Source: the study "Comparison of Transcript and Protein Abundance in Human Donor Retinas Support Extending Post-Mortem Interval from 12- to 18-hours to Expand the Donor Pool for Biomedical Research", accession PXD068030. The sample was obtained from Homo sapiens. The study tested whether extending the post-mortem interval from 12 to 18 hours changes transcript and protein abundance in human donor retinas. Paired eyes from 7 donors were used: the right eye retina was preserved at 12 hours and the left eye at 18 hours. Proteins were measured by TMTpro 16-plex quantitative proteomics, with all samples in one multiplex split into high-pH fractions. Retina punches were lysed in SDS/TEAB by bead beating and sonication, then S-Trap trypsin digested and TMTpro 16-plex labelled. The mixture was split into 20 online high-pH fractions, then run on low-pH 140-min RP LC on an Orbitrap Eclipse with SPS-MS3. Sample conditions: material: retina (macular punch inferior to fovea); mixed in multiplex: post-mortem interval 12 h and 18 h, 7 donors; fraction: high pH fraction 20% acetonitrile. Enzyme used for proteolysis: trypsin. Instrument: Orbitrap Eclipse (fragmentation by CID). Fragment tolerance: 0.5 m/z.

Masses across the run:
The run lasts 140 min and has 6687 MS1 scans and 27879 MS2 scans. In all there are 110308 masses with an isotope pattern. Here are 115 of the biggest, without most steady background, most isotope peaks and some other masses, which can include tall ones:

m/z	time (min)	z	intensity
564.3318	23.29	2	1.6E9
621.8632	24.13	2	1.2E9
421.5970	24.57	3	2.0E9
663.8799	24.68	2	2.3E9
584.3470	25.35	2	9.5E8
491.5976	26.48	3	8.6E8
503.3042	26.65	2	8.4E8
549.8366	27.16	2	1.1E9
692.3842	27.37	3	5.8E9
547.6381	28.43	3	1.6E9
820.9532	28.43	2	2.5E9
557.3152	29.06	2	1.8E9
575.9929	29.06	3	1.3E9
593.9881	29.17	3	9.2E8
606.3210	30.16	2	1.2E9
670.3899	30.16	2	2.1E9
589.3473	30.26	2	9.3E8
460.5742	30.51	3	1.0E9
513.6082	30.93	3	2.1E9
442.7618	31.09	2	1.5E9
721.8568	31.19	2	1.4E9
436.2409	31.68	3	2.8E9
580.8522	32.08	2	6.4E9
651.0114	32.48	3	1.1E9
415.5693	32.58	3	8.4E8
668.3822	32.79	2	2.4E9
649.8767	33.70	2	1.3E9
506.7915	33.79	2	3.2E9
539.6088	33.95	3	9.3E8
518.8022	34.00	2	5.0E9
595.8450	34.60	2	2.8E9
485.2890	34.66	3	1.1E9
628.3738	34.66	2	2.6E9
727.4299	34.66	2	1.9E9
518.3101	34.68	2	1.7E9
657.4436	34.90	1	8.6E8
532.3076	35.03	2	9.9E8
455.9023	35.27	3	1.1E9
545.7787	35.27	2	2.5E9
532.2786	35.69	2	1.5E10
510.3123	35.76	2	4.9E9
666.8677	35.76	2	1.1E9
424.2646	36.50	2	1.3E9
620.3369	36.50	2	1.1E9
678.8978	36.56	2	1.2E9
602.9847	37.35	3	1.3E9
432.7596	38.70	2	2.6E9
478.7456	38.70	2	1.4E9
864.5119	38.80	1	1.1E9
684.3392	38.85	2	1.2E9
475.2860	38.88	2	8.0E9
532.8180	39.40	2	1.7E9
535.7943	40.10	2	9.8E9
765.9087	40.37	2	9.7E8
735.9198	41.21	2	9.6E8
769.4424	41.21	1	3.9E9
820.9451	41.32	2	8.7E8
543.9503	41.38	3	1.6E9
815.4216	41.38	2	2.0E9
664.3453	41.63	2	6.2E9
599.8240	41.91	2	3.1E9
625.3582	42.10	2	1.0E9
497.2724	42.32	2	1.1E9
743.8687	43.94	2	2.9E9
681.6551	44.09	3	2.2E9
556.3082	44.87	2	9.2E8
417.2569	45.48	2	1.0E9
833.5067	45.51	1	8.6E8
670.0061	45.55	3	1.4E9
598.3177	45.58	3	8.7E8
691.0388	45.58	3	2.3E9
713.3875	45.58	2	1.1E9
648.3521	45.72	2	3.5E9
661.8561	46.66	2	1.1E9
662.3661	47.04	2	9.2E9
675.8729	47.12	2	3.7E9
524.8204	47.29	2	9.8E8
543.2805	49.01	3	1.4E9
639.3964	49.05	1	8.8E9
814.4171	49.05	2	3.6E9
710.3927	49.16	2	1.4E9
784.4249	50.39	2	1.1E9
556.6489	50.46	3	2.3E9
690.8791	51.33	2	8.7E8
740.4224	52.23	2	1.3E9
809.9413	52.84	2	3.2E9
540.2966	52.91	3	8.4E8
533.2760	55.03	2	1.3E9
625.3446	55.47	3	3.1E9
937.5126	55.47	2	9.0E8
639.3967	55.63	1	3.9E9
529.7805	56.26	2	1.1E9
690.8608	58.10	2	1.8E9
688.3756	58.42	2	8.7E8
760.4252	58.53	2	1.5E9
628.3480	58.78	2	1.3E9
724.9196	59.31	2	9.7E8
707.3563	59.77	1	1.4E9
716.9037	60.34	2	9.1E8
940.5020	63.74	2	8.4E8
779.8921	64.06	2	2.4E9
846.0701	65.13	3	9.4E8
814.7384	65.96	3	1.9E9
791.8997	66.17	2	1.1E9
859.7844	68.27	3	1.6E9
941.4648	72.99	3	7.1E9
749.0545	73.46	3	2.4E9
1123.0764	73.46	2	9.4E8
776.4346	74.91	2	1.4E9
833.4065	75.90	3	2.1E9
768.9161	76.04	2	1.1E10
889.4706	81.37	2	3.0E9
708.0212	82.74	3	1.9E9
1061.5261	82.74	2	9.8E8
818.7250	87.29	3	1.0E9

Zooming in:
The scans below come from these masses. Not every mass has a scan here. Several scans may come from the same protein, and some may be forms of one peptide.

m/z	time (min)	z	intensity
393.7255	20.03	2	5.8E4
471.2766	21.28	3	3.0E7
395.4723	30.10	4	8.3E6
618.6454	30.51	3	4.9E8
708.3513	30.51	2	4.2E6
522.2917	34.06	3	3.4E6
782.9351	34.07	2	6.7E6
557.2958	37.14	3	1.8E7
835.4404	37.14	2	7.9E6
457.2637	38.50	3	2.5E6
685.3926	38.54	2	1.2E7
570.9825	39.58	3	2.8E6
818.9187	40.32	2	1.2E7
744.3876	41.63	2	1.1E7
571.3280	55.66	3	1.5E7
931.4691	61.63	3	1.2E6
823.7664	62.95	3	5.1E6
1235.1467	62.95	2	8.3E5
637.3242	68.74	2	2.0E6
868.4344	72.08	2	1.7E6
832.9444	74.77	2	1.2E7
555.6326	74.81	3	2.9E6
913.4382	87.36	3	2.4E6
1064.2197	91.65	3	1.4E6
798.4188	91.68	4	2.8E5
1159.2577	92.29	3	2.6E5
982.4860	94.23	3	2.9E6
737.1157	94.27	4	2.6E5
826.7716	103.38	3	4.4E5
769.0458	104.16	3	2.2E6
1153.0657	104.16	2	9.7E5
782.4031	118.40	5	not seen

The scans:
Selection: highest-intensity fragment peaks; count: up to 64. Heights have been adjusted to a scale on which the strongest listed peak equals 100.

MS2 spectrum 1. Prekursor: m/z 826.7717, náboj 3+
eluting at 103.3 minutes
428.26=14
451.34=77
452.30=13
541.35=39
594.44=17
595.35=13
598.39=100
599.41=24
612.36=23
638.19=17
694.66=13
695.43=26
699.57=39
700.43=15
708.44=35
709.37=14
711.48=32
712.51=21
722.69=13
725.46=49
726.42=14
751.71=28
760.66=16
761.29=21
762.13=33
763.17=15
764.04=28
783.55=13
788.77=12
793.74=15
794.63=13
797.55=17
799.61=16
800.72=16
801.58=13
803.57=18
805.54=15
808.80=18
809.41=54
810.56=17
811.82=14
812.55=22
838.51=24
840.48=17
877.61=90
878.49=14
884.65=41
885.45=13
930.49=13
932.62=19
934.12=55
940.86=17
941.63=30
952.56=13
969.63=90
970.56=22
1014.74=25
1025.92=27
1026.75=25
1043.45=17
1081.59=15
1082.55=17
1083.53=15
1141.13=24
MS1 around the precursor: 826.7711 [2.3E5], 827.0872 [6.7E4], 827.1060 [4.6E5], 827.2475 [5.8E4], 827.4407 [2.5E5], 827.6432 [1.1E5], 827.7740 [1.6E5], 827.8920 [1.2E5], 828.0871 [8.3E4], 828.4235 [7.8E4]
Assigned peaks: {"y1 +K[+304.2071]": 451.34, "y2 +M[+15.9949]": 598.39, "y3 +L": 711.48, "y4 +E": 840.48, "y9(2+)": 699.57, "y10(2+) +E": 764.04, "y12(2+) +LN": 877.61, "y13(2+) +L": 934.12, "b4": 428.26, "b6 +IA": 612.36, "b7 +L": 725.46, "b8 +L": 838.51, "b9 +N": 952.56, "b10 +E": 1081.59, "b16(2+)": 884.65, "b18(2+) +LM[+15.9949]": 1014.74, "b7-NH3": 708.44, "b5 or b10(2+)": 541.35, "y5 or y14(2+)": 969.63, "y6 or y16(2+)": 1082.55, "y1+i": 452.30, "y2+i": 599.41, "b7-NH3+i": 709.37, "b7+i": 726.42}
Candidate sequences:
1. NEALIALLNEGEELEELM[+15.9949]K[+304.2071], probability 99%
From: Plastin-1 (PLS1, Q14651)

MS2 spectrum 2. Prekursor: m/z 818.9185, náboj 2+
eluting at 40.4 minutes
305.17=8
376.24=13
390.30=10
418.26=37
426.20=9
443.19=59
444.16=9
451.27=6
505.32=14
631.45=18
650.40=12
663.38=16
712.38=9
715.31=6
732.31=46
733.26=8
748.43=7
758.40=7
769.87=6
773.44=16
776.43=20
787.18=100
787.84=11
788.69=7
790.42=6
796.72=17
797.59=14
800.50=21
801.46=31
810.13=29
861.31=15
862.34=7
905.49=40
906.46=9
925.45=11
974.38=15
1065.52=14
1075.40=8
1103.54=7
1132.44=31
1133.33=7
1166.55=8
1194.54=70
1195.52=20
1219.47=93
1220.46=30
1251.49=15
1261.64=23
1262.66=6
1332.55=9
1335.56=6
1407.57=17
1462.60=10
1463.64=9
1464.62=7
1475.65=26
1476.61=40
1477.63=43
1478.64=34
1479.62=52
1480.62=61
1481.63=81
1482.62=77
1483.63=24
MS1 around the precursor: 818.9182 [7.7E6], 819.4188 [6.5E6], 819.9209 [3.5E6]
Assigned peaks: {"y4": 443.19, "y6 +C[+57.0215]E": 732.31, "y7 +E": 861.31, "y8 +I": 974.38, "y9 +T": 1075.40, "y10 +G": 1132.44, "y11 +S": 1219.47, "b1 +[+304.2071]-L": 418.26, "b2 +S": 505.32, "b4 +GT": 663.38, "b5 +I": 776.43, "b6 +E": 905.49, "b7 +C[+57.0215]": 1065.52, "b8 +E": 1194.54, "b9 +G": 1251.49, "b11 +PN": 1462.60, "y4-NH3": 426.20, "y6-NH3": 715.31, "b5-H2O": 758.40, "a1": 390.30, "a5": 748.43, "a8": 1166.55, "precursor-H2O(2+)": 810.13, "y4+i": 444.16, "y6+i": 733.26, "y7+i": 862.34, "b6+i": 906.46, "y10+i": 1133.33, "b8+i": 1195.52, "y11+i": 1220.46, "b11+i": 1463.64}
Candidate sequences:
1. [+304.2071]-LSGTIEC[+57.0215]EGPNR, probability 99%
From: Phospholipid-transporting ATPase IB (ATP8A2, Q9NTI2)

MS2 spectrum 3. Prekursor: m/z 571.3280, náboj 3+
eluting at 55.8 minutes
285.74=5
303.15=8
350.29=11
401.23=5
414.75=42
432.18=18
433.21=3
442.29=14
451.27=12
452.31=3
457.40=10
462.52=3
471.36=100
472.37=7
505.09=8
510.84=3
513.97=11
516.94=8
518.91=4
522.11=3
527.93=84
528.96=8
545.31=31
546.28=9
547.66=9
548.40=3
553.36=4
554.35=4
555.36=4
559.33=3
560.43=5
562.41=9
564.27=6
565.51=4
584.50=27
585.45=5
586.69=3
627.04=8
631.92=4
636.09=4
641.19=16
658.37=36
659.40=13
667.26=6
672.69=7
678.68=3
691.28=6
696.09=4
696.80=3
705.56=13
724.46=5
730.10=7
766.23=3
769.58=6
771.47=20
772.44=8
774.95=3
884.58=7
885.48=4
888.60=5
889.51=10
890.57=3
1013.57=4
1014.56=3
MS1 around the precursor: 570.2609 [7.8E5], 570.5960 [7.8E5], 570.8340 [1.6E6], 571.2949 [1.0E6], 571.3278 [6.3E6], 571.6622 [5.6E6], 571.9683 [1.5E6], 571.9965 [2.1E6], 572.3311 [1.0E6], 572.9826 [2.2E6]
Assigned peaks: {"y2 +QR": 303.15, "y3 +E": 432.18, "y4 +L": 545.31, "y5 +L": 658.37, "y6 +L": 771.47, "y7 +L": 884.58, "y8 +E": 1013.57, "b1 +[+304.2071]-H": 442.29, "b3(2+) +QE": 350.29, "b4(2+) +E": 414.75, "b5(2+) +L": 471.36, "b6(2+) +L": 527.93, "b7(2+) +L": 584.50, "b8(2+) +L": 641.19, "b9(2+) +E": 705.56, "b10(2+) +Q": 769.58, "y10-H2O(2+)": 627.04, "y3+i": 433.21, "y4+i": 546.28, "y5+i": 659.40, "y6+i": 772.44, "y7+i": 885.48, "y8+i": 1014.56}
Candidate sequences:
1. [+304.2071]-HQEELLLLEQR, probability 99%
From: Coiled-coil domain-containing protein 177 (CCDC177, Q9NQR7)

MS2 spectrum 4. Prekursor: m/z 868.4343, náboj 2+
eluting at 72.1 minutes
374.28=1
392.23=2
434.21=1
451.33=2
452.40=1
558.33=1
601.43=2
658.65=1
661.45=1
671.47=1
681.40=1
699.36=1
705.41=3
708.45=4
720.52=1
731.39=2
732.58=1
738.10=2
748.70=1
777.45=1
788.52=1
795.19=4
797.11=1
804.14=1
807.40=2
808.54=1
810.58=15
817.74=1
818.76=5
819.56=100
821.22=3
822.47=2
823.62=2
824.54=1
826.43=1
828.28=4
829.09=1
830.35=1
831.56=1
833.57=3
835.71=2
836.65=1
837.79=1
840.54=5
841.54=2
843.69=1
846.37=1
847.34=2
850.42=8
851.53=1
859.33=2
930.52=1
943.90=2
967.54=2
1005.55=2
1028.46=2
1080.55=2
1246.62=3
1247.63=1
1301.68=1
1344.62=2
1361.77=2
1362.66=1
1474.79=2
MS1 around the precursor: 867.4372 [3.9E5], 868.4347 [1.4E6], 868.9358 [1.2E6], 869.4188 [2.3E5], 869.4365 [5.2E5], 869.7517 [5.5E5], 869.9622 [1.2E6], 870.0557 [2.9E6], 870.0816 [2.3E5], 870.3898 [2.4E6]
Assigned peaks: {"y6": 708.45, "y12": 1344.62, "b1 +[+304.2071]-S": 392.23, "y12-H3PO4": 1246.62, "b3-H3PO4": 558.33, "b4-H3PO4": 671.47, "b7-H3PO4": 930.52, "precursor-H3PO4(2+)": 819.56, "precursor-H2O(2+)": 859.33, "y12-H3PO4+i": 1247.63}
Candidate sequences:
1. [+304.2071]-SPS[+79.9663]LGSDLTFATR, probability 80%
2. [+304.2071]-S[+79.9663]PSLGSDLTFATR, probability 10%
The doubt is over which residue is modified.
From: Beta-2-syntrophin (SNTB2, Q13425)

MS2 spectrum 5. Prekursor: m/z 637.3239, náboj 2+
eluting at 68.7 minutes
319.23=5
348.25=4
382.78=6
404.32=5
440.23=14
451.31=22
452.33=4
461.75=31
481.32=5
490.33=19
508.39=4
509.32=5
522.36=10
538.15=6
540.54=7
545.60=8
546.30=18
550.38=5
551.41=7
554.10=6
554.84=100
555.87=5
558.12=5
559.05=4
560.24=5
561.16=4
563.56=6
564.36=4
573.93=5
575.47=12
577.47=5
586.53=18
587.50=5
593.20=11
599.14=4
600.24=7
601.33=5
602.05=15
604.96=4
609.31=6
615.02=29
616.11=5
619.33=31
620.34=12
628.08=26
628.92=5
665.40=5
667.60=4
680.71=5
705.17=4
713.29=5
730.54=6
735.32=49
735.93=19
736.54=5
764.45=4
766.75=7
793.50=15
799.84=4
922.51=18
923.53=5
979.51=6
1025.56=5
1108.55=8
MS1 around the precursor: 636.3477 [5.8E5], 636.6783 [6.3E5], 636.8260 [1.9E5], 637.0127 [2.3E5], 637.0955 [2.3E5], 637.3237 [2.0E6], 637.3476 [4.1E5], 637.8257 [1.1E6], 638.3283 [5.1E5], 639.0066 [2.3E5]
Assigned peaks: {"y4": 481.32, "y5 +Q": 609.31, "b1 +[+304.2071]-V": 404.32, "b2 +F": 551.41, "b3 +N": 665.40, "b4 +Q": 793.50, "b5 +E": 922.51, "b6 +G": 979.51, "b7 +E": 1108.55, "b5+i": 923.53}
Candidate sequences:
1. [+304.2071]-VFNQEGEF, probability 90%
From: Tripartite motif-containing protein 2 (TRIM2, Q9C040)

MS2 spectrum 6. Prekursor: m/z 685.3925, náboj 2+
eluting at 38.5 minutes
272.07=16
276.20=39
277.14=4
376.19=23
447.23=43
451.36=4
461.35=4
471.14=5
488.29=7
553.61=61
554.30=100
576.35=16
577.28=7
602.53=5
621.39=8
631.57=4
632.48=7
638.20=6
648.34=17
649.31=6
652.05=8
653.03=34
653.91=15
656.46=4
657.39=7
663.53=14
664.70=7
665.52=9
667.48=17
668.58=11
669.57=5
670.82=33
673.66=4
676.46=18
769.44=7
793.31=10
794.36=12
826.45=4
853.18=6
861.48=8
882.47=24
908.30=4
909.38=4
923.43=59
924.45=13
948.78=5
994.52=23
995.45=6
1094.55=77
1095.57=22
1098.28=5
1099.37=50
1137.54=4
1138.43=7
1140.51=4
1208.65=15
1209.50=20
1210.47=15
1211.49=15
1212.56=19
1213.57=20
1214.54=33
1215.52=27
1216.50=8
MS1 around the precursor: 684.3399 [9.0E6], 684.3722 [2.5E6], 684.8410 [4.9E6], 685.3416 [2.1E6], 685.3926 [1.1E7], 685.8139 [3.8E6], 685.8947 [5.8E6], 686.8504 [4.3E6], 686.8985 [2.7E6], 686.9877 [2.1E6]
Assigned peaks: {"y2 +TR": 276.20, "y4 +PD": 488.29, "y7 +PQI": 826.45, "y8 +P": 923.43, "y9 +A": 994.52, "b1 +[+304.2071]-A": 376.19, "b2 +A": 447.23, "b5 +PPQ": 769.44, "b6 +I": 882.47, "b8 +PD": 1094.55, "y4-NH3": 471.14, "precursor-H2O(2+)": 676.46, "y8+i": 924.45, "y9+i": 995.45, "b8+i": 1095.57}
Candidate sequences:
1. [+304.2071]-AAPPQIPDTR, probability 99%
From: Chromatin modification-related protein MEAF6 (MEAF6, Q9HAF1)

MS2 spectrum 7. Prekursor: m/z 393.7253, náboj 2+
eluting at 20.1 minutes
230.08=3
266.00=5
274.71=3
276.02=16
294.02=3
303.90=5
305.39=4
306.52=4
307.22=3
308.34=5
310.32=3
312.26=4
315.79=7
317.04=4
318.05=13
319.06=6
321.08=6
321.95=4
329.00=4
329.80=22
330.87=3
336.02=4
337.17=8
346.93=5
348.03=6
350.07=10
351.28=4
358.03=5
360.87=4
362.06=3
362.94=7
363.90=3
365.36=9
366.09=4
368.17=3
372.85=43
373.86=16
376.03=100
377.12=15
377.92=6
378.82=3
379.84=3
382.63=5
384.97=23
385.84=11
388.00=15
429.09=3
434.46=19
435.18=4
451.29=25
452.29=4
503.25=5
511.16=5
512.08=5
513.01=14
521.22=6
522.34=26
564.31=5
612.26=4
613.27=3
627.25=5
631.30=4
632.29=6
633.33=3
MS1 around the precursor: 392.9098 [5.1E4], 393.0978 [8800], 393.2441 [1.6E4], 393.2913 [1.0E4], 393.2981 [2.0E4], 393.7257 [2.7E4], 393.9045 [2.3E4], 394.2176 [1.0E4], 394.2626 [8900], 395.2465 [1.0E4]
Assigned peaks: nothing assigned
Candidate sequences: no reliable match

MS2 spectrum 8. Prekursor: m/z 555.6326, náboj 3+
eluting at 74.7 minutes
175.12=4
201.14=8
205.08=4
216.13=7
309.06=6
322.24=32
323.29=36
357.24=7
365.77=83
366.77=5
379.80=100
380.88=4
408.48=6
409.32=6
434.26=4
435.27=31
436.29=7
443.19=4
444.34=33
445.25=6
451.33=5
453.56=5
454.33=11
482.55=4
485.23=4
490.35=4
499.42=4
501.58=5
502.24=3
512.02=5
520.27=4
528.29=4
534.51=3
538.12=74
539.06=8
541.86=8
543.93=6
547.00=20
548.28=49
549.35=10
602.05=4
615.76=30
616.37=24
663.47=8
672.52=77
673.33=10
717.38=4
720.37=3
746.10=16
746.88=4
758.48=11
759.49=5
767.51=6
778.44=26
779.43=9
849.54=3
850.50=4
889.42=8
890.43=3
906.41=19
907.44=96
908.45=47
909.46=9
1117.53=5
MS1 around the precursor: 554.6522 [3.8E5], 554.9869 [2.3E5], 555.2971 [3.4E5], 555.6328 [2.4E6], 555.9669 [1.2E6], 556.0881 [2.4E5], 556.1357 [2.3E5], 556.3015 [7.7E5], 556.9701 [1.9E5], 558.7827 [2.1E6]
Assigned peaks: {"y1 +R": 175.12, "y2 +F": 322.24, "y3 +I": 435.27, "y6 +DDL": 778.44, "y7 +E": 907.44, "y7(2+)": 454.33, "b1 +[+304.2071]-E": 434.26, "b4 +NPI": 758.48, "b4(2+)": 379.80, "b5(2+) +E": 444.34, "b8(2+) +DDL": 615.76, "b9(2+) +I": 672.52, "b10(2+) +F": 746.10, "y7-H2O": 889.42, "a2": 520.27, "b3(2+) or y5-H2O(2+)": 323.29, "b2 or y4": 548.28, "y5 or b9-H2O(2+)": 663.47, "y3+i": 436.29, "b4+i": 759.49, "y6+i": 779.43, "y7+i": 908.45}
Candidate sequences:
1. [+304.2071]-ENPIEDDLIFR, probability 99%
From: Tripartite motif-containing protein 2 (TRIM2, Q9C040)

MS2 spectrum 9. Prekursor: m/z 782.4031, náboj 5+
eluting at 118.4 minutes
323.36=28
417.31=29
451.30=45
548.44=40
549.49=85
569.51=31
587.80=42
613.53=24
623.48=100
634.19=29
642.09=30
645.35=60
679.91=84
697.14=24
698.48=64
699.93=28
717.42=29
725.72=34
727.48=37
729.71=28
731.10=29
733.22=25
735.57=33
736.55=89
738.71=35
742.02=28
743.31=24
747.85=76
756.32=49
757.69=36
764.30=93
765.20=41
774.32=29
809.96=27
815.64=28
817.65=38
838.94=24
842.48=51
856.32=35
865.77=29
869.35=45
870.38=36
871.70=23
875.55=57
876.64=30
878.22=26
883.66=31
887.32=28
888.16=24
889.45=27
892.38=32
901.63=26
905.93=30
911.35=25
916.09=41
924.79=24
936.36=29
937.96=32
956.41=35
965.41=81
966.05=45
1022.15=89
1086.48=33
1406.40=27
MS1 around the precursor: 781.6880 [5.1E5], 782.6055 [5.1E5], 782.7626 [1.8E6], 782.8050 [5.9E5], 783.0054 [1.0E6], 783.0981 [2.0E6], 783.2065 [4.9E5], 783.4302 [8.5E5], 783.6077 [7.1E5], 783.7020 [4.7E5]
Assigned peaks: {"y1 +K[+304.2071]": 451.30, "y2 +P": 548.44, "y3 +P": 645.35, "y3(2+)": 323.36, "y4 +E": 774.32, "y7(2+) +PPE": 549.49, "y9(2+) +GA": 613.53, "b5": 911.35, "b24(2+)": 1406.40}
Candidate sequences:
1. [+304.2071]-NITDYLIEEVSAEEEELLGSSGGAPPEEPPK[+304.2071], probability 90%
From: Serrate RNA effector molecule homolog (SRRT, Q9BXP5)

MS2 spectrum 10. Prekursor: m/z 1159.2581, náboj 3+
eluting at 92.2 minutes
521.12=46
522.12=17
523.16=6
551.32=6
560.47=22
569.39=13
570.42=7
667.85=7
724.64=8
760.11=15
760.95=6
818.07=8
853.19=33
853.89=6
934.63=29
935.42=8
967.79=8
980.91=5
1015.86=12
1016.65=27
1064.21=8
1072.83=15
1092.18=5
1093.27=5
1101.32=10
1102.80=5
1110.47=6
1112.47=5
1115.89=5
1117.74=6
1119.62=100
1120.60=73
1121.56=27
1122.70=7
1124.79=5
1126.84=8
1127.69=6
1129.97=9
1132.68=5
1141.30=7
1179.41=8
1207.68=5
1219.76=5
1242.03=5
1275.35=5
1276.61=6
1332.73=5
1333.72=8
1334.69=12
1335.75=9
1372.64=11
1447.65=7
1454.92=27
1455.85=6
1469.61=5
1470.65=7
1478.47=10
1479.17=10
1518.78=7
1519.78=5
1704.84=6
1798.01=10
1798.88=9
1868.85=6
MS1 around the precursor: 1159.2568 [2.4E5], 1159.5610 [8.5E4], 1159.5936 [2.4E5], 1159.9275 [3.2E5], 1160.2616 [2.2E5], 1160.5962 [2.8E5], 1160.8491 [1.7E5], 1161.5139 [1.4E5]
Assigned peaks: {"y5": 569.39, "y10": 1119.62, "y10(2+)": 560.47, "y13 +GGV": 1332.73, "b9": 1334.69, "b10 +L": 1447.65, "b10(2+)": 724.64, "b11 +A": 1518.78, "b11(2+)": 760.11, "b13 +DA": 1704.84, "b13(2+)": 853.19, "b14(2+) +Y": 934.63, "b15(2+) +Y": 1015.86, "b16(2+) +L": 1072.83, "b17(2+) +G": 1101.32, "b18(2+) +G": 1129.97, "b19(2+) +V": 1179.41, "b22(2+) +PPD": 1333.72, "y5-H2O": 551.32, "b17-H2O(2+)": 1092.18, "y10+i": 1120.60, "b9+i": 1335.75, "b11+i": 1519.78}
Candidate sequences:
1. [+304.2071]-SVEQDNDLELADAYYLGGVPPDQLPPSLR, probability 90%
From: Laminin subunit alpha-5 (LAMA5, O15230)

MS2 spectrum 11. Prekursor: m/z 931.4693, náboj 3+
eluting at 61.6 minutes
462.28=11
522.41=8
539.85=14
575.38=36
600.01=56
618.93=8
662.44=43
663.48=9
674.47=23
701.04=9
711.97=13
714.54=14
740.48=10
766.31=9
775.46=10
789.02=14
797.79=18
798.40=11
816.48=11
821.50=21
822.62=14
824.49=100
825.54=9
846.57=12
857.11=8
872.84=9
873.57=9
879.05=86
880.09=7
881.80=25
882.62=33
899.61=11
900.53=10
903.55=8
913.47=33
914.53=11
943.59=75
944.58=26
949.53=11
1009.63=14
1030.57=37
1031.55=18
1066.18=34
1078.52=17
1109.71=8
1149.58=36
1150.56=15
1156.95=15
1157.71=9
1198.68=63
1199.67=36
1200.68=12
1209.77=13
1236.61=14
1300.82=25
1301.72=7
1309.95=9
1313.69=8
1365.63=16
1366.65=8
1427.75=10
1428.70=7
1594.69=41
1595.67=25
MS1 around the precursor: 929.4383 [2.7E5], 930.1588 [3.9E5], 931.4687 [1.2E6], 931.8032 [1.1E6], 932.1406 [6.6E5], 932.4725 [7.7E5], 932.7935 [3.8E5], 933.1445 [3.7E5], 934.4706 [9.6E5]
Assigned peaks: {"y4": 462.28, "y5 +L": 575.38, "y6 +S": 662.44, "y7 +L": 775.46, "y9 +PA": 943.59, "y10 +S": 1030.57, "y12 +PA": 1198.68, "y12(2+)": 600.01, "y13 +D": 1313.69, "y15 +GG": 1427.75, "y15(2+)": 714.54, "b5": 821.50, "b6 +Q": 949.53, "b7 +E": 1078.52, "b8 +A": 1149.58, "b9 +S": 1236.61, "b9(2+)": 618.93, "b10 +E": 1365.63, "b11(2+) +G": 711.97, "b12(2+) +G": 740.48, "b13 +D": 1594.69, "b13(2+)": 797.79, "b15(2+) +PA": 881.80, "b18(2+) +SPA": 1009.63, "b19(2+) +L": 1066.18, "b20(2+) +S": 1109.71, "b22(2+) +LS": 1209.77, "b24(2+) +SL": 1309.95, "y19-H2O(2+)": 913.47, "b13-H2O(2+)": 789.02, "b24-H2O(2+)": 1300.82, "y8 or b14(2+)": 846.57, "y6+i": 663.48, "y9+i": 944.58, "y10+i": 1031.55, "b8+i": 1150.56, "y12+i": 1199.67, "b10+i": 1366.65, "y15+i": 1428.70, "b13+i": 1595.67}
Candidate sequences:
1. [+304.2071]-AETSQQEASEGGDPASPALSLSSLR, probability 99%
From: Retinitis pigmentosa 1-like 1 protein (RP1L1, Q8IWN7)

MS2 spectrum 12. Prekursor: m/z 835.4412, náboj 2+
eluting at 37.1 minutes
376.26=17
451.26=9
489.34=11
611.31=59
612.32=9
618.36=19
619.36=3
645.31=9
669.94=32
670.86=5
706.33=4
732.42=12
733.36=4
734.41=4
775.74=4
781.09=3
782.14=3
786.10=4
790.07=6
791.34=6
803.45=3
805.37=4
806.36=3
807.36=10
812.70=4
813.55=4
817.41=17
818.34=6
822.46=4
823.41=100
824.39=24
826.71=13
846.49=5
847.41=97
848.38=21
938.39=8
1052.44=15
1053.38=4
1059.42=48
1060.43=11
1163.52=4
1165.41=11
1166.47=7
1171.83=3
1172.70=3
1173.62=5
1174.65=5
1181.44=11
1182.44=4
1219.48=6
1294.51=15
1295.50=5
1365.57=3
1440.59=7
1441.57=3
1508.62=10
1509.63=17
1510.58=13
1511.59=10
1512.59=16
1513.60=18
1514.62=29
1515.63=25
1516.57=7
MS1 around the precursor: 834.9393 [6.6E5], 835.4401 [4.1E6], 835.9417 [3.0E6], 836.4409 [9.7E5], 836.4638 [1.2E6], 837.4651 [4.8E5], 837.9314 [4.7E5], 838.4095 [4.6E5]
Assigned peaks: {"y1 +K[+304.2071]": 451.26, "y2 +C[+57.0215]": 611.31, "y4 +PD": 823.41, "y5 +D": 938.39, "y6 +N": 1052.44, "y7 +E": 1181.44, "y8 +L": 1294.51, "b1 +[+304.2071]-A": 376.26, "b2 +L": 489.34, "b3 +E": 618.36, "b4 +N": 732.42, "b5 +D": 847.41, "b7 +PD": 1059.42, "b8 +C[+57.0215]": 1219.48, "y4-H2O": 805.37, "y7-H2O": 1163.52, "precursor-H2O(2+)": 826.71, "y2+i": 612.32, "b3+i": 619.36, "b4+i": 733.36, "y4+i": 824.39, "b5+i": 848.38, "y6+i": 1053.38, "b7+i": 1060.43, "y7+i": 1182.44, "y8+i": 1295.50}
Candidate sequences:
1. [+304.2071]-ALENDPDC[+57.0215]K[+304.2071], probability 99%
From: Plastin-1 (PLS1, Q14651)

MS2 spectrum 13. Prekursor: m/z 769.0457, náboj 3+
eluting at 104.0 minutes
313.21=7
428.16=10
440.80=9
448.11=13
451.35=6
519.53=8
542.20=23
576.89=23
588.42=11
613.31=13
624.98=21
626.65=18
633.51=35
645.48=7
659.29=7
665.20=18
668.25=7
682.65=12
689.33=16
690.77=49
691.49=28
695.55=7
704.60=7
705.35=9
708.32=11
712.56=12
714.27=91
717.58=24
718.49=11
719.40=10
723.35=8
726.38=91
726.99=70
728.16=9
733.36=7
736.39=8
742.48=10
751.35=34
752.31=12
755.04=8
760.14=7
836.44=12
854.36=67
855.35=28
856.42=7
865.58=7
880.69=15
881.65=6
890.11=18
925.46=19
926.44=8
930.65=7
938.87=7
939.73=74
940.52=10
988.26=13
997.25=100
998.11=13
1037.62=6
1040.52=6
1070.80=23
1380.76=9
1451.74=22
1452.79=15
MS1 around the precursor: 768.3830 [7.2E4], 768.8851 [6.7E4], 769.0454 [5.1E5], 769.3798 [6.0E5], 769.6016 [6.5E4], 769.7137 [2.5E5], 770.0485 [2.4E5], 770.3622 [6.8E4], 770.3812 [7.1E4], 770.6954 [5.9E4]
Assigned peaks: {"y2 +FF": 313.21, "y3 +D": 428.16, "y7": 854.36, "y8 +A": 925.46, "y9 +D": 1040.52, "b3 +[+304.2071]-AIV": 588.42, "b4 +E": 717.58, "b5 +Y": 880.69, "b6 +R[+0.9840]": 1037.62, "b6(2+)": 519.53, "b7(2+) +D": 576.89, "b8(2+) +L": 633.51, "b9 +D": 1380.76, "b9(2+)": 690.77, "b10 +A": 1451.74, "b10(2+)": 726.38, "b13(2+) +PDD": 890.11, "b14(2+) +V": 939.73, "b15(2+) +D": 997.25, "b16(2+) +F": 1070.80, "y7-H2O": 836.44, "y12-H2O(2+)": 704.60, "b14-H2O(2+)": 930.65, "b15-H2O(2+)": 988.26, "b4+i": 718.49, "y7+i": 855.35, "b5+i": 881.65, "y8+i": 926.44, "b10+i": 1452.79}
Candidate sequences:
1. [+304.2071]-AIVEYR[+0.9840]DLDAPDDVDFF, probability 90%
From: Serrate RNA effector molecule homolog (SRRT, Q9BXP5)

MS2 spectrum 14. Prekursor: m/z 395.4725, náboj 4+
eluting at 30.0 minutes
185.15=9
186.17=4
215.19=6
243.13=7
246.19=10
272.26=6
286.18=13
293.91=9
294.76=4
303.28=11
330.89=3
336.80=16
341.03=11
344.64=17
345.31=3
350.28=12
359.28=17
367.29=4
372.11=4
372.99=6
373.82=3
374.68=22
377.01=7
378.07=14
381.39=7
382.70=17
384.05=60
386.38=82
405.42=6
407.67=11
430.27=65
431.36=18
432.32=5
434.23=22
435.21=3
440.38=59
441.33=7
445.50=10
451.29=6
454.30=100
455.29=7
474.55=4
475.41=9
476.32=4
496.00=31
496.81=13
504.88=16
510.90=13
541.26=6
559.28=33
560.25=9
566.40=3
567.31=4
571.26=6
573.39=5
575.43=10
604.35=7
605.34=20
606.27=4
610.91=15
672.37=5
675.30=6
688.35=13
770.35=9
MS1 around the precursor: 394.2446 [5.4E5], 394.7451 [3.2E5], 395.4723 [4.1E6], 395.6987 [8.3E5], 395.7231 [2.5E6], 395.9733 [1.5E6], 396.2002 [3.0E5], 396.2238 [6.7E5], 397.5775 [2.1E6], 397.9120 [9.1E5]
Assigned peaks: {"y2 +AR": 246.19, "y3 +L": 359.28, "y4 +A": 430.27, "y5 +E": 559.28, "y6 +L": 672.37, "y6(2+)": 336.80, "y7(2+) +H": 405.42, "y9(2+) +QA": 504.88, "y10(2+) +H": 573.39, "y10(3+)": 382.70, "b1 +[+304.2071]-E": 434.23, "b2 +H": 571.26, "b2(2+)": 286.18, "b3(2+) +Q": 350.28, "b4 +A": 770.35, "b5(2+) +H": 454.30, "b5(3+)": 303.28, "b6(2+) +L": 510.90, "b7(2+) +E": 575.43, "b7(3+)": 384.05, "b8(2+) +A": 610.91, "b8(3+)": 407.67, "y9-H2O(2+)": 496.00, "b9(3+) or b5-H2O(2+)": 445.50, "y4+i": 431.36, "b1+i": 435.21, "y5+i": 560.25}
Candidate sequences:
1. [+304.2071]-EHQAHLEALAR, probability 99%
From: Coiled-coil domain-containing protein 177 (CCDC177, Q9NQR7)

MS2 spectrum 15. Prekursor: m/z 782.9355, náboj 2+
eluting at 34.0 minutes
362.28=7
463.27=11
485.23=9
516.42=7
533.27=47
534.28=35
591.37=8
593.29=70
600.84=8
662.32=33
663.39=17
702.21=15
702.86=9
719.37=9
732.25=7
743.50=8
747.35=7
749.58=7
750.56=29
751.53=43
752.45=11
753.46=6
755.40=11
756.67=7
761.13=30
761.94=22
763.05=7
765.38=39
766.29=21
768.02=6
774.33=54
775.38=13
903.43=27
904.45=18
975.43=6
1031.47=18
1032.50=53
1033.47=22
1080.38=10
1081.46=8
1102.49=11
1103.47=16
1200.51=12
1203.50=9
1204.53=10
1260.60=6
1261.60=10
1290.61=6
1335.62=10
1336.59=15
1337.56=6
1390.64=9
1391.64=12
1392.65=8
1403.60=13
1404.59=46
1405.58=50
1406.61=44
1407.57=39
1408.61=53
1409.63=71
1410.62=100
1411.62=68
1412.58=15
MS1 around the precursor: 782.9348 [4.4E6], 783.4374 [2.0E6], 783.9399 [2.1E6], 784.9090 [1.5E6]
Assigned peaks: {"y5": 533.27, "y10": 1031.47, "y11 +A": 1102.49, "y12 +T": 1203.50, "b1 +[+304.2071]-G": 362.28, "b2 +T": 463.27, "b4 +AG": 591.37, "b8": 1032.50, "b12": 1390.64, "a6": 747.35, "y6 or b5": 662.32, "y8 or b7": 903.43, "precursor-H2O(2+)": 774.33, "b8+i": 1033.47}
Candidate sequences:
1. [+304.2071]-GTAGAIQEGSITR, probability 99%
From: Nuclear receptor corepressor 1 (NCOR1, O75376)

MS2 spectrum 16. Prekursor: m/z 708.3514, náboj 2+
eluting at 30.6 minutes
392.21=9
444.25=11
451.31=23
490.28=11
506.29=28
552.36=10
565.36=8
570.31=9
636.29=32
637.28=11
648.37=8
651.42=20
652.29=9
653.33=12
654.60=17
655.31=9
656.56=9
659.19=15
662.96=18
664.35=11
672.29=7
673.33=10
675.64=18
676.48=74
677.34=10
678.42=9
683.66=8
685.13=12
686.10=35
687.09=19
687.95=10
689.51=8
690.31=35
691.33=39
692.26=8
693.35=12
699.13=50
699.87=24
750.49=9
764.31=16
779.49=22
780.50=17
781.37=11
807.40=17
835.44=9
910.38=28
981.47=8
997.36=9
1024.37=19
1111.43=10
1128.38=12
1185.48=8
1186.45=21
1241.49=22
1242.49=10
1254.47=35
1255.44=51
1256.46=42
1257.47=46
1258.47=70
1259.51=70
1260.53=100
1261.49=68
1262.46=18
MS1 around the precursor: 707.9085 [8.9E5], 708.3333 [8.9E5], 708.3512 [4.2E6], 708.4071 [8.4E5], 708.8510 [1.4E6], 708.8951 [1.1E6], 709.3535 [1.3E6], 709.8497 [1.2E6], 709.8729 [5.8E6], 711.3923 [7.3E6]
Assigned peaks: {"y4": 506.29, "y8": 1024.37, "b1 +[+304.2071]-S": 392.21, "b2 +C[+57.0215]": 552.36, "b3 +T": 653.33, "b5 +QE": 910.38, "b6 +S": 997.36, "b7 +M": 1128.38, "b8 +L": 1241.49, "b4-NH3": 764.31, "b7-NH3": 1111.43, "precursor-H2O(2+)": 699.13, "b8+i": 1242.49}
Candidate sequences:
1. [+304.2071]-SC[+57.0215]TQESMLR, probability 90%
From: Phospholipid-transporting ATPase IB (ATP8A2, Q9NTI2)

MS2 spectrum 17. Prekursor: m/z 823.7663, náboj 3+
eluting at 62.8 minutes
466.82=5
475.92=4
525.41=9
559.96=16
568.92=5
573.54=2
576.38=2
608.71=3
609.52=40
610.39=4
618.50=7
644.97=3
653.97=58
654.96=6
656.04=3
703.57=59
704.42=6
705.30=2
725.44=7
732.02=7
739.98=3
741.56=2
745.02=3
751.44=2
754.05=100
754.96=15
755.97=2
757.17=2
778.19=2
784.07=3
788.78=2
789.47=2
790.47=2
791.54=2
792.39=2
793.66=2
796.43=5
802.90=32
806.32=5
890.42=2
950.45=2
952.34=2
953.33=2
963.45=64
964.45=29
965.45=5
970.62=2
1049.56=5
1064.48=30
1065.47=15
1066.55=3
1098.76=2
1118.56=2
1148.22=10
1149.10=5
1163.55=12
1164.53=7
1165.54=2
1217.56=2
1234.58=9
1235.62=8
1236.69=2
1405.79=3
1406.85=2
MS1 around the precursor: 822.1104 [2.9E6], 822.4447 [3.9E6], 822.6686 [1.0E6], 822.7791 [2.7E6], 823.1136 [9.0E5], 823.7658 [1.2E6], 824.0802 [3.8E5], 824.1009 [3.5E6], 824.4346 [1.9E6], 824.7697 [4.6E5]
Assigned peaks: {"y9": 963.45, "y10 +T": 1064.48, "y11 +V": 1163.55, "y12 +A": 1234.58, "b3 +[+304.2071]-ATV": 576.38, "b7": 950.45, "b8 +V": 1049.56, "b8(2+)": 525.41, "b11(2+) +SVA": 653.97, "b12 +V": 1405.79, "b12(2+)": 703.57, "b13(2+) +T": 754.05, "b14(2+) +P": 802.90, "b21(2+)": 1148.22, "b9-H2O": 1118.56, "b11-H2O(2+)": 644.97, "b13-H2O(2+)": 745.02, "y9+i": 964.45, "y10+i": 1065.47, "y11+i": 1164.53, "b12+i": 1406.85}
Candidate sequences:
1. [+304.2071]-ATVGSTEVSVAVTPDGYADAVR, probability 90%
From: Bifunctional peptidase and (3S)-lysyl hydroxylase JMJD7 (JMJD7, P0C870) (or a close relative)

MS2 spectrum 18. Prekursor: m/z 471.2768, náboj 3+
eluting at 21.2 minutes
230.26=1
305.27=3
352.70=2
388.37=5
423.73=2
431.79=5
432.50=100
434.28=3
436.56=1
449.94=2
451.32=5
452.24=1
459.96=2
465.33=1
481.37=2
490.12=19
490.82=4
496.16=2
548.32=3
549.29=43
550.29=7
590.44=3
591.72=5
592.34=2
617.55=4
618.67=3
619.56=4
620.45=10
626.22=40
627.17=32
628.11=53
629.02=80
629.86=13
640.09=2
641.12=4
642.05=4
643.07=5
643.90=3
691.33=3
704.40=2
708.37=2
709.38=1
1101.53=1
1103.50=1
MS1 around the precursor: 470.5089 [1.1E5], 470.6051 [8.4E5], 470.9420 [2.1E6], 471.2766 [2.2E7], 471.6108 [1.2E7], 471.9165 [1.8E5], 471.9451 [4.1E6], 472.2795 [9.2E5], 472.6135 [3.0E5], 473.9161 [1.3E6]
Assigned peaks: {"y1 +K[+304.2071]": 451.32, "y5(2+)": 432.50, "y6(2+) +D": 490.12, "b2 +[+304.2071]-ED": 549.29, "b3 +A": 620.45, "b4 +A": 691.33, "y2-NH3": 590.44, "y1+i": 452.24, "b2+i": 550.29}
Candidate sequences:
1. [+304.2071]-EDAANRK[+304.2071], probability 99%
From: Gelsolin (GSN, P06396)

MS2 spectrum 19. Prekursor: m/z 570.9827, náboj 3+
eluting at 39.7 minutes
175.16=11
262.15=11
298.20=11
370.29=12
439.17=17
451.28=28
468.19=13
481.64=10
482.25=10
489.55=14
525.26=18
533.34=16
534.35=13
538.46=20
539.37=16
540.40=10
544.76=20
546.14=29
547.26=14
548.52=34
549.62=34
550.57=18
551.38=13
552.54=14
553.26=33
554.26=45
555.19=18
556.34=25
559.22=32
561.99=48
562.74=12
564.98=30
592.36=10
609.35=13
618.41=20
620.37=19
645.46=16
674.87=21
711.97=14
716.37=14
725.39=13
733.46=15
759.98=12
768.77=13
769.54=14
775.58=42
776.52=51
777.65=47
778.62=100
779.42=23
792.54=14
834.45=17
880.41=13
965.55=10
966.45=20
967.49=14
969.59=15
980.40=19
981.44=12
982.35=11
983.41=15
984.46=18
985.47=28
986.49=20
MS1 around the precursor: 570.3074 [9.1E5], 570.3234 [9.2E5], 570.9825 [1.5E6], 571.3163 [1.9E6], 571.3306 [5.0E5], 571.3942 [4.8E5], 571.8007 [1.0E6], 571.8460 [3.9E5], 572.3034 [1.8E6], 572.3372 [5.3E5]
Assigned peaks: {"y1 +R": 175.16, "y2 +S": 262.15, "y5 +GLT": 533.34, "y6 +S": 620.37, "y7 +L": 733.46, "y8 +T": 834.45, "y9(2+) +E": 482.25, "b2 +[+304.2071]-RS": 548.52, "b9(2+)": 618.41, "b10(2+) +L": 674.87, "b11(2+) +T": 725.39}
Candidate sequences:
1. [+304.2071]-RSEAETLSGLTSR, probability 99%
From: Retinitis pigmentosa 1-like 1 protein (RP1L1, Q8IWN7)

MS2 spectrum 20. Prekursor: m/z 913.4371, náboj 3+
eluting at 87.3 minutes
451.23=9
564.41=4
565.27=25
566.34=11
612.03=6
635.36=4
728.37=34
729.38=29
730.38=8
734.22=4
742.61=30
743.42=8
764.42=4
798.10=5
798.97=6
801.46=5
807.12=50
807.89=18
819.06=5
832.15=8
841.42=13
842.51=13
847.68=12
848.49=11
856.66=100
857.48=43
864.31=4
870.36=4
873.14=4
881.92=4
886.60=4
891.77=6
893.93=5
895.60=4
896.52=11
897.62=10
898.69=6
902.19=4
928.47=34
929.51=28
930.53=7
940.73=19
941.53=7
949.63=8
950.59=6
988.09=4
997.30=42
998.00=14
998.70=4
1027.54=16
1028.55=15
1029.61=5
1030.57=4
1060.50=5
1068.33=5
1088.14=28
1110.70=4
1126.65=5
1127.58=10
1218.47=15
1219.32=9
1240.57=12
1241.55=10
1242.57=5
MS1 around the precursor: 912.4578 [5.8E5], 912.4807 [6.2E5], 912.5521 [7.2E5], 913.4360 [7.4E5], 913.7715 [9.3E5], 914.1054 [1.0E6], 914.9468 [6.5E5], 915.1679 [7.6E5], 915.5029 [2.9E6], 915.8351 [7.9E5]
Assigned peaks: {"y3 +FER": 451.23, "y4 +N": 565.27, "y5 +Y": 728.37, "y6 +L": 841.42, "y7 +S": 928.47, "y8 +V": 1027.54, "y9 +V": 1126.65, "y16(2+)": 988.09, "b3 +[+304.2071]-GC[+57.0215]I": 635.36, "b4 +E": 764.42, "b7 +M[+15.9949]DT": 1127.58, "b8 +L": 1240.57, "b10(2+) +NE": 742.61, "b11(2+) +E": 807.12, "b12(2+) +V": 856.66, "b14(2+) +VS": 949.63, "b18(2+)": 1218.47, "b14-H2O(2+)": 940.73, "b15-H2O(2+)": 997.30, "y4+i": 566.34, "b8+i": 1241.55}
Candidate sequences:
1. [+304.2071]-GC[+57.0215]IEM[+15.9949]DTLNEEVVSLYNFER, probability 99%
From: Laminin subunit alpha-5 (LAMA5, O15230)

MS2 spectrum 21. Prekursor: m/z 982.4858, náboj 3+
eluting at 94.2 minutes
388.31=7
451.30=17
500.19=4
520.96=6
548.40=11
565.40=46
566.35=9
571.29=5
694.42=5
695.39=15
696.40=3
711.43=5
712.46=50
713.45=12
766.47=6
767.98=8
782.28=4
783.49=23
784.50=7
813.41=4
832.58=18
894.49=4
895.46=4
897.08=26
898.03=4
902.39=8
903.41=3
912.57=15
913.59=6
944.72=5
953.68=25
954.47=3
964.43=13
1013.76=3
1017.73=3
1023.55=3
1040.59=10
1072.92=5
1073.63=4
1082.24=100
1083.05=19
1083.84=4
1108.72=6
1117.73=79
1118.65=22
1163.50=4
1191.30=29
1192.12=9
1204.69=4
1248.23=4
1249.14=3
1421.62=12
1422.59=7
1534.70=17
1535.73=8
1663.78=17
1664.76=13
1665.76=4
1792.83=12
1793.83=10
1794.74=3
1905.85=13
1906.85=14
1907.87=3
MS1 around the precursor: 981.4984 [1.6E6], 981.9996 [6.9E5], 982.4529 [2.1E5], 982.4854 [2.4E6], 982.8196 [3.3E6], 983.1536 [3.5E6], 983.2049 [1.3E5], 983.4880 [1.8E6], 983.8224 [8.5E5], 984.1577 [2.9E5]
Assigned peaks: {"y1 +K[+304.2071]": 451.30, "y2 +N": 565.40, "y3 +F": 712.46, "y4 +A": 783.49, "y5 +E": 912.57, "y6 +Q": 1040.59, "y6(2+)": 520.96, "y14(2+)": 1013.76, "b10": 1163.50, "b12 +EE": 1421.62, "b12(2+)": 711.43, "b13 +L": 1534.70, "b13(2+)": 767.98, "b14 +E": 1663.78, "b14(2+)": 832.58, "b15 +E": 1792.83, "b15(2+)": 897.08, "b16 +L": 1905.85, "b16(2+)": 953.68, "b17(2+) +Q": 1017.73, "b18(2+) +E": 1082.24, "b19(2+) +A": 1117.73, "b20(2+) +F": 1191.30, "b21(2+) +N": 1248.23, "y2-NH3": 548.40, "y3-H2O": 694.42, "y3-NH3": 695.39, "y4-NH3": 766.47, "y5-H2O": 894.49, "y5-NH3": 895.46, "y6-NH3": 1023.55, "b8-H2O": 902.39, "b18-H2O(2+)": 1072.92, "b19-H2O(2+)": 1108.72, "y2+i": 566.35, "y3-NH3+i": 696.40, "y3+i": 713.45, "y4+i": 784.50, "y5+i": 913.59, "b12+i": 1422.59, "b13+i": 1535.73, "b14+i": 1664.76, "b15+i": 1793.83, "b16+i": 1906.85}
Candidate sequences:
1. [+42.0106]-MENSTTTISREELEELQEAFNK[+304.2071], probability 99%
From: Plastin-1 (PLS1, Q14651)

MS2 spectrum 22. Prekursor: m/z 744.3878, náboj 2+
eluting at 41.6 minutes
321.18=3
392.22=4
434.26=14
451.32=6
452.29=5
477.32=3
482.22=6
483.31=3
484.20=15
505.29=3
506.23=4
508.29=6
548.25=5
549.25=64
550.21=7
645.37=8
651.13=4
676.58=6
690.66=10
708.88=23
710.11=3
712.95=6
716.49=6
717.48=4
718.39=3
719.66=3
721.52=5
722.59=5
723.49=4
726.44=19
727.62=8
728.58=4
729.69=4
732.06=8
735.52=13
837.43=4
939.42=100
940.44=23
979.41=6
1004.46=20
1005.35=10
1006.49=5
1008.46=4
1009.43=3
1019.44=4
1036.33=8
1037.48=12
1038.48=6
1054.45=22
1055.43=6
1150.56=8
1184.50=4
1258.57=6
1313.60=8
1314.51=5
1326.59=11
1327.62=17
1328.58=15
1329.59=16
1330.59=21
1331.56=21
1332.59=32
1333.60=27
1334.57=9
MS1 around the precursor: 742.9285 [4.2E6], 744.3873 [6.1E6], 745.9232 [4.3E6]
Assigned peaks: {"y3 +LYR": 451.32, "y9": 939.42, "y10 +N[+0.9840]": 1054.45, "b1 +[+304.2071]-E": 434.26, "b2 +N[+0.9840]": 549.25, "b6": 837.43, "b8 +SI": 1037.48, "b9 +L": 1150.56, "b10 +Y": 1313.60, "y2-NH3": 321.18, "b4-H2O": 645.37, "b8-H2O": 1019.44, "precursor-H2O(2+)": 735.52, "b2+i": 550.21, "y9+i": 940.44, "b8+i": 1038.48, "y10+i": 1055.43, "b10+i": 1314.51}
Candidate sequences:
1. [+304.2071]-EN[+0.9840]GGSSSILYR, probability 95%
From: Beta-2-syntrophin (SNTB2, Q13425)

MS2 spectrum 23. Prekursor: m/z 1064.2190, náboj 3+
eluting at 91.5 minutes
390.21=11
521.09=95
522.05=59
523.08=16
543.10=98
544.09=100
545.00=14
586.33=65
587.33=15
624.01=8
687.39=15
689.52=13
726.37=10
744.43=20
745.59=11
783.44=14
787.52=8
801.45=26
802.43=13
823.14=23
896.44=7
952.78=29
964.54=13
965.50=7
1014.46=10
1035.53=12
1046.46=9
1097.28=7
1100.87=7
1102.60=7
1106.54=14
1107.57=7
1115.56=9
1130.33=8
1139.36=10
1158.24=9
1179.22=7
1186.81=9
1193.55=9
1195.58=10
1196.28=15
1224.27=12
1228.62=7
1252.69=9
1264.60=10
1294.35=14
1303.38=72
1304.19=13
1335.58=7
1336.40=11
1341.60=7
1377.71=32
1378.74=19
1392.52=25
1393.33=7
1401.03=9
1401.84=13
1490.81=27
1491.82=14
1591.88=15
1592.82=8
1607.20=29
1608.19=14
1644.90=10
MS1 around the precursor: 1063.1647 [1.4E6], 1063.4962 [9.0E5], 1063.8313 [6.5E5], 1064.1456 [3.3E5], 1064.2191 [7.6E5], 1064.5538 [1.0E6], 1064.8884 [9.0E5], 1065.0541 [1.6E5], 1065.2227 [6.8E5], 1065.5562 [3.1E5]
Assigned peaks: {"y3 +QSR": 390.21, "y5 +PV": 586.33, "y6 +T": 687.39, "y7 +G": 744.43, "y8 +G": 801.45, "y24(2+)": 1228.62, "b6": 964.54, "b7 +A": 1035.53, "b8 +A": 1106.54, "b9 +S": 1193.55, "b10 +A": 1264.60, "b11 +I": 1377.71, "b11(2+)": 689.52, "b12 +L": 1490.81, "b13 +T": 1591.88, "b16(2+) +AQL": 952.78, "b19(2+) +DEE": 1139.36, "b20(2+) +L": 1195.58, "b21(2+) +G": 1224.27, "b22(2+) +G": 1252.69, "b23(2+) +T": 1303.38, "y7-H2O": 726.37, "y8-H2O": 783.44, "b14-H2O": 1644.90, "b14-H2O(2+)": 823.14, "b19-H2O(2+)": 1130.33, "b20-H2O(2+)": 1186.81, "b23-H2O(2+)": 1294.35, "y5+i": 587.33, "y7+i": 745.59, "y8+i": 802.43, "b6+i": 965.50, "b8+i": 1107.57, "b11+i": 1378.74, "b12+i": 1491.82, "b13+i": 1592.82}
Candidate sequences:
1. [+304.2071]-STQDEVAASAILTAQLDEELGGTPVQSR, probability 99%
From: Gelsolin (GSN, P06396)

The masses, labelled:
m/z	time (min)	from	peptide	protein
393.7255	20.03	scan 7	unknown	-
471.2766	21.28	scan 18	[+304.2071]-EDAANRK[+304.2071]	GSN
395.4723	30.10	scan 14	[+304.2071]-EHQAHLEALAR	CCDC177
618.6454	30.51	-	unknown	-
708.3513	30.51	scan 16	[+304.2071]-SC[+57.0215]TQESMLR	ATP8A2
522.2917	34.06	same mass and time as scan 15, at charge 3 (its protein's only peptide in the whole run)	[+304.2071]-GTAGAIQEGSITR	NCOR1 (rests on one peptide)
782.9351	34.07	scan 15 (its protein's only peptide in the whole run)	[+304.2071]-GTAGAIQEGSITR	NCOR1 (rests on one peptide)
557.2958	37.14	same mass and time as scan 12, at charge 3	[+304.2071]-ALENDPDC[+57.0215]K[+304.2071]	PLS1
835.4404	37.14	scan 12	[+304.2071]-ALENDPDC[+57.0215]K[+304.2071]	PLS1
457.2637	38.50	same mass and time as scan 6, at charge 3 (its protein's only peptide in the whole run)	[+304.2071]-AAPPQIPDTR	MEAF6 (rests on one peptide)
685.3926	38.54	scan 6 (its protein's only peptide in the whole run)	[+304.2071]-AAPPQIPDTR	MEAF6 (rests on one peptide)
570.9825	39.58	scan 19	[+304.2071]-RSEAETLSGLTSR	RP1L1
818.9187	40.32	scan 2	[+304.2071]-LSGTIEC[+57.0215]EGPNR	ATP8A2
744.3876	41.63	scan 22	[+304.2071]-EN[+0.9840]GGSSSILYR	SNTB2
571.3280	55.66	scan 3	[+304.2071]-HQEELLLLEQR	CCDC177
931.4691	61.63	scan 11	[+304.2071]-AETSQQEASEGGDPASPALSLSSLR	RP1L1
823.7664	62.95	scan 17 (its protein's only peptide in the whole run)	[+304.2071]-ATVGSTEVSVAVTPDGYADAVR	JMJD7 (or a close relative) (rests on one peptide)
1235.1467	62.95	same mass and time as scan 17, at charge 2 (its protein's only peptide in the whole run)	[+304.2071]-ATVGSTEVSVAVTPDGYADAVR	JMJD7 (or a close relative) (rests on one peptide)
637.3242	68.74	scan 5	[+304.2071]-VFNQEGEF	TRIM2
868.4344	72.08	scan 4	[+304.2071]-SPS[+79.9663]LGSDLTFATR (site uncertain)	SNTB2
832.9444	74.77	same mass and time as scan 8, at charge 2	[+304.2071]-ENPIEDDLIFR	TRIM2
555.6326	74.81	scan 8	[+304.2071]-ENPIEDDLIFR	TRIM2
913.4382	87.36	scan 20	[+304.2071]-GC[+57.0215]IEM[+15.9949]DTLNEEVVSLYNFER	LAMA5
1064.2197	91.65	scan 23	[+304.2071]-STQDEVAASAILTAQLDEELGGTPVQSR	GSN
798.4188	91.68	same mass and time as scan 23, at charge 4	[+304.2071]-STQDEVAASAILTAQLDEELGGTPVQSR	GSN
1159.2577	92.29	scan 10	[+304.2071]-SVEQDNDLELADAYYLGGVPPDQLPPSLR	LAMA5
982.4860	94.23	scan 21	[+42.0106]-MENSTTTISREELEELQEAFNK[+304.2071]	PLS1
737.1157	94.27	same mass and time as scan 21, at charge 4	[+42.0106]-MENSTTTISREELEELQEAFNK[+304.2071]	PLS1
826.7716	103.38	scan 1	NEALIALLNEGEELEELM[+15.9949]K[+304.2071]	PLS1
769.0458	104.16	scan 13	[+304.2071]-AIVEYR[+0.9840]DLDAPDDVDFF	SRRT
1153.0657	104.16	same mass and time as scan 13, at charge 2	[+304.2071]-AIVEYR[+0.9840]DLDAPDDVDFF	SRRT
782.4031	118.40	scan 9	[+304.2071]-NITDYLIEEVSAEEEELLGSSGGAPPEEPPK[+304.2071]	SRRT

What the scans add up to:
- Scans 1, 12 and 21: 3 peptides of Plastin-1 (PLS1, Q14651). These scans cover residues 1-22, 135-143 and 247-265 of its 629 residues.
- Scans 2 and 16: 2 peptides of Phospholipid-transporting ATPase IB (ATP8A2, Q9NTI2). These scans cover residues 234-245 and 934-942 of its 1188 residues.
- Scans 3 and 14: 2 peptides of Coiled-coil domain-containing protein 177 (CCDC177, Q9NQR7). These scans cover residues 349-359 and 580-590 of its 707 residues.
- Scans 4 and 22: 2 peptides of Beta-2-syntrophin (SNTB2, Q13425). These scans cover residues 393-405 and 472-482 of its 540 residues.
- Scans 5 and 8: 2 peptides of Tripartite motif-containing protein 2 (TRIM2, Q9C040). These scans cover residues 465-475 and 648-655 of its 744 residues.
- Scans 9 and 13: 2 peptides of Serrate RNA effector molecule homolog (SRRT, Q9BXP5). These scans cover residues 560-590 and 860-876 of its 876 residues.
- Scans 10 and 20: 2 peptides of Laminin subunit alpha-5 (LAMA5, O15230). These scans cover residues 2898-2917 and 3050-3078 of its 3695 residues.
- Scans 11 and 19: 2 peptides of Retinitis pigmentosa 1-like 1 protein (RP1L1, Q8IWN7). These scans cover residues 235-247 and 561-585 of its 2400 residues.
- Scans 18 and 23: 2 peptides of Gelsolin (GSN, P06396). These scans cover residues 290-296 and 498-525 of its 782 residues.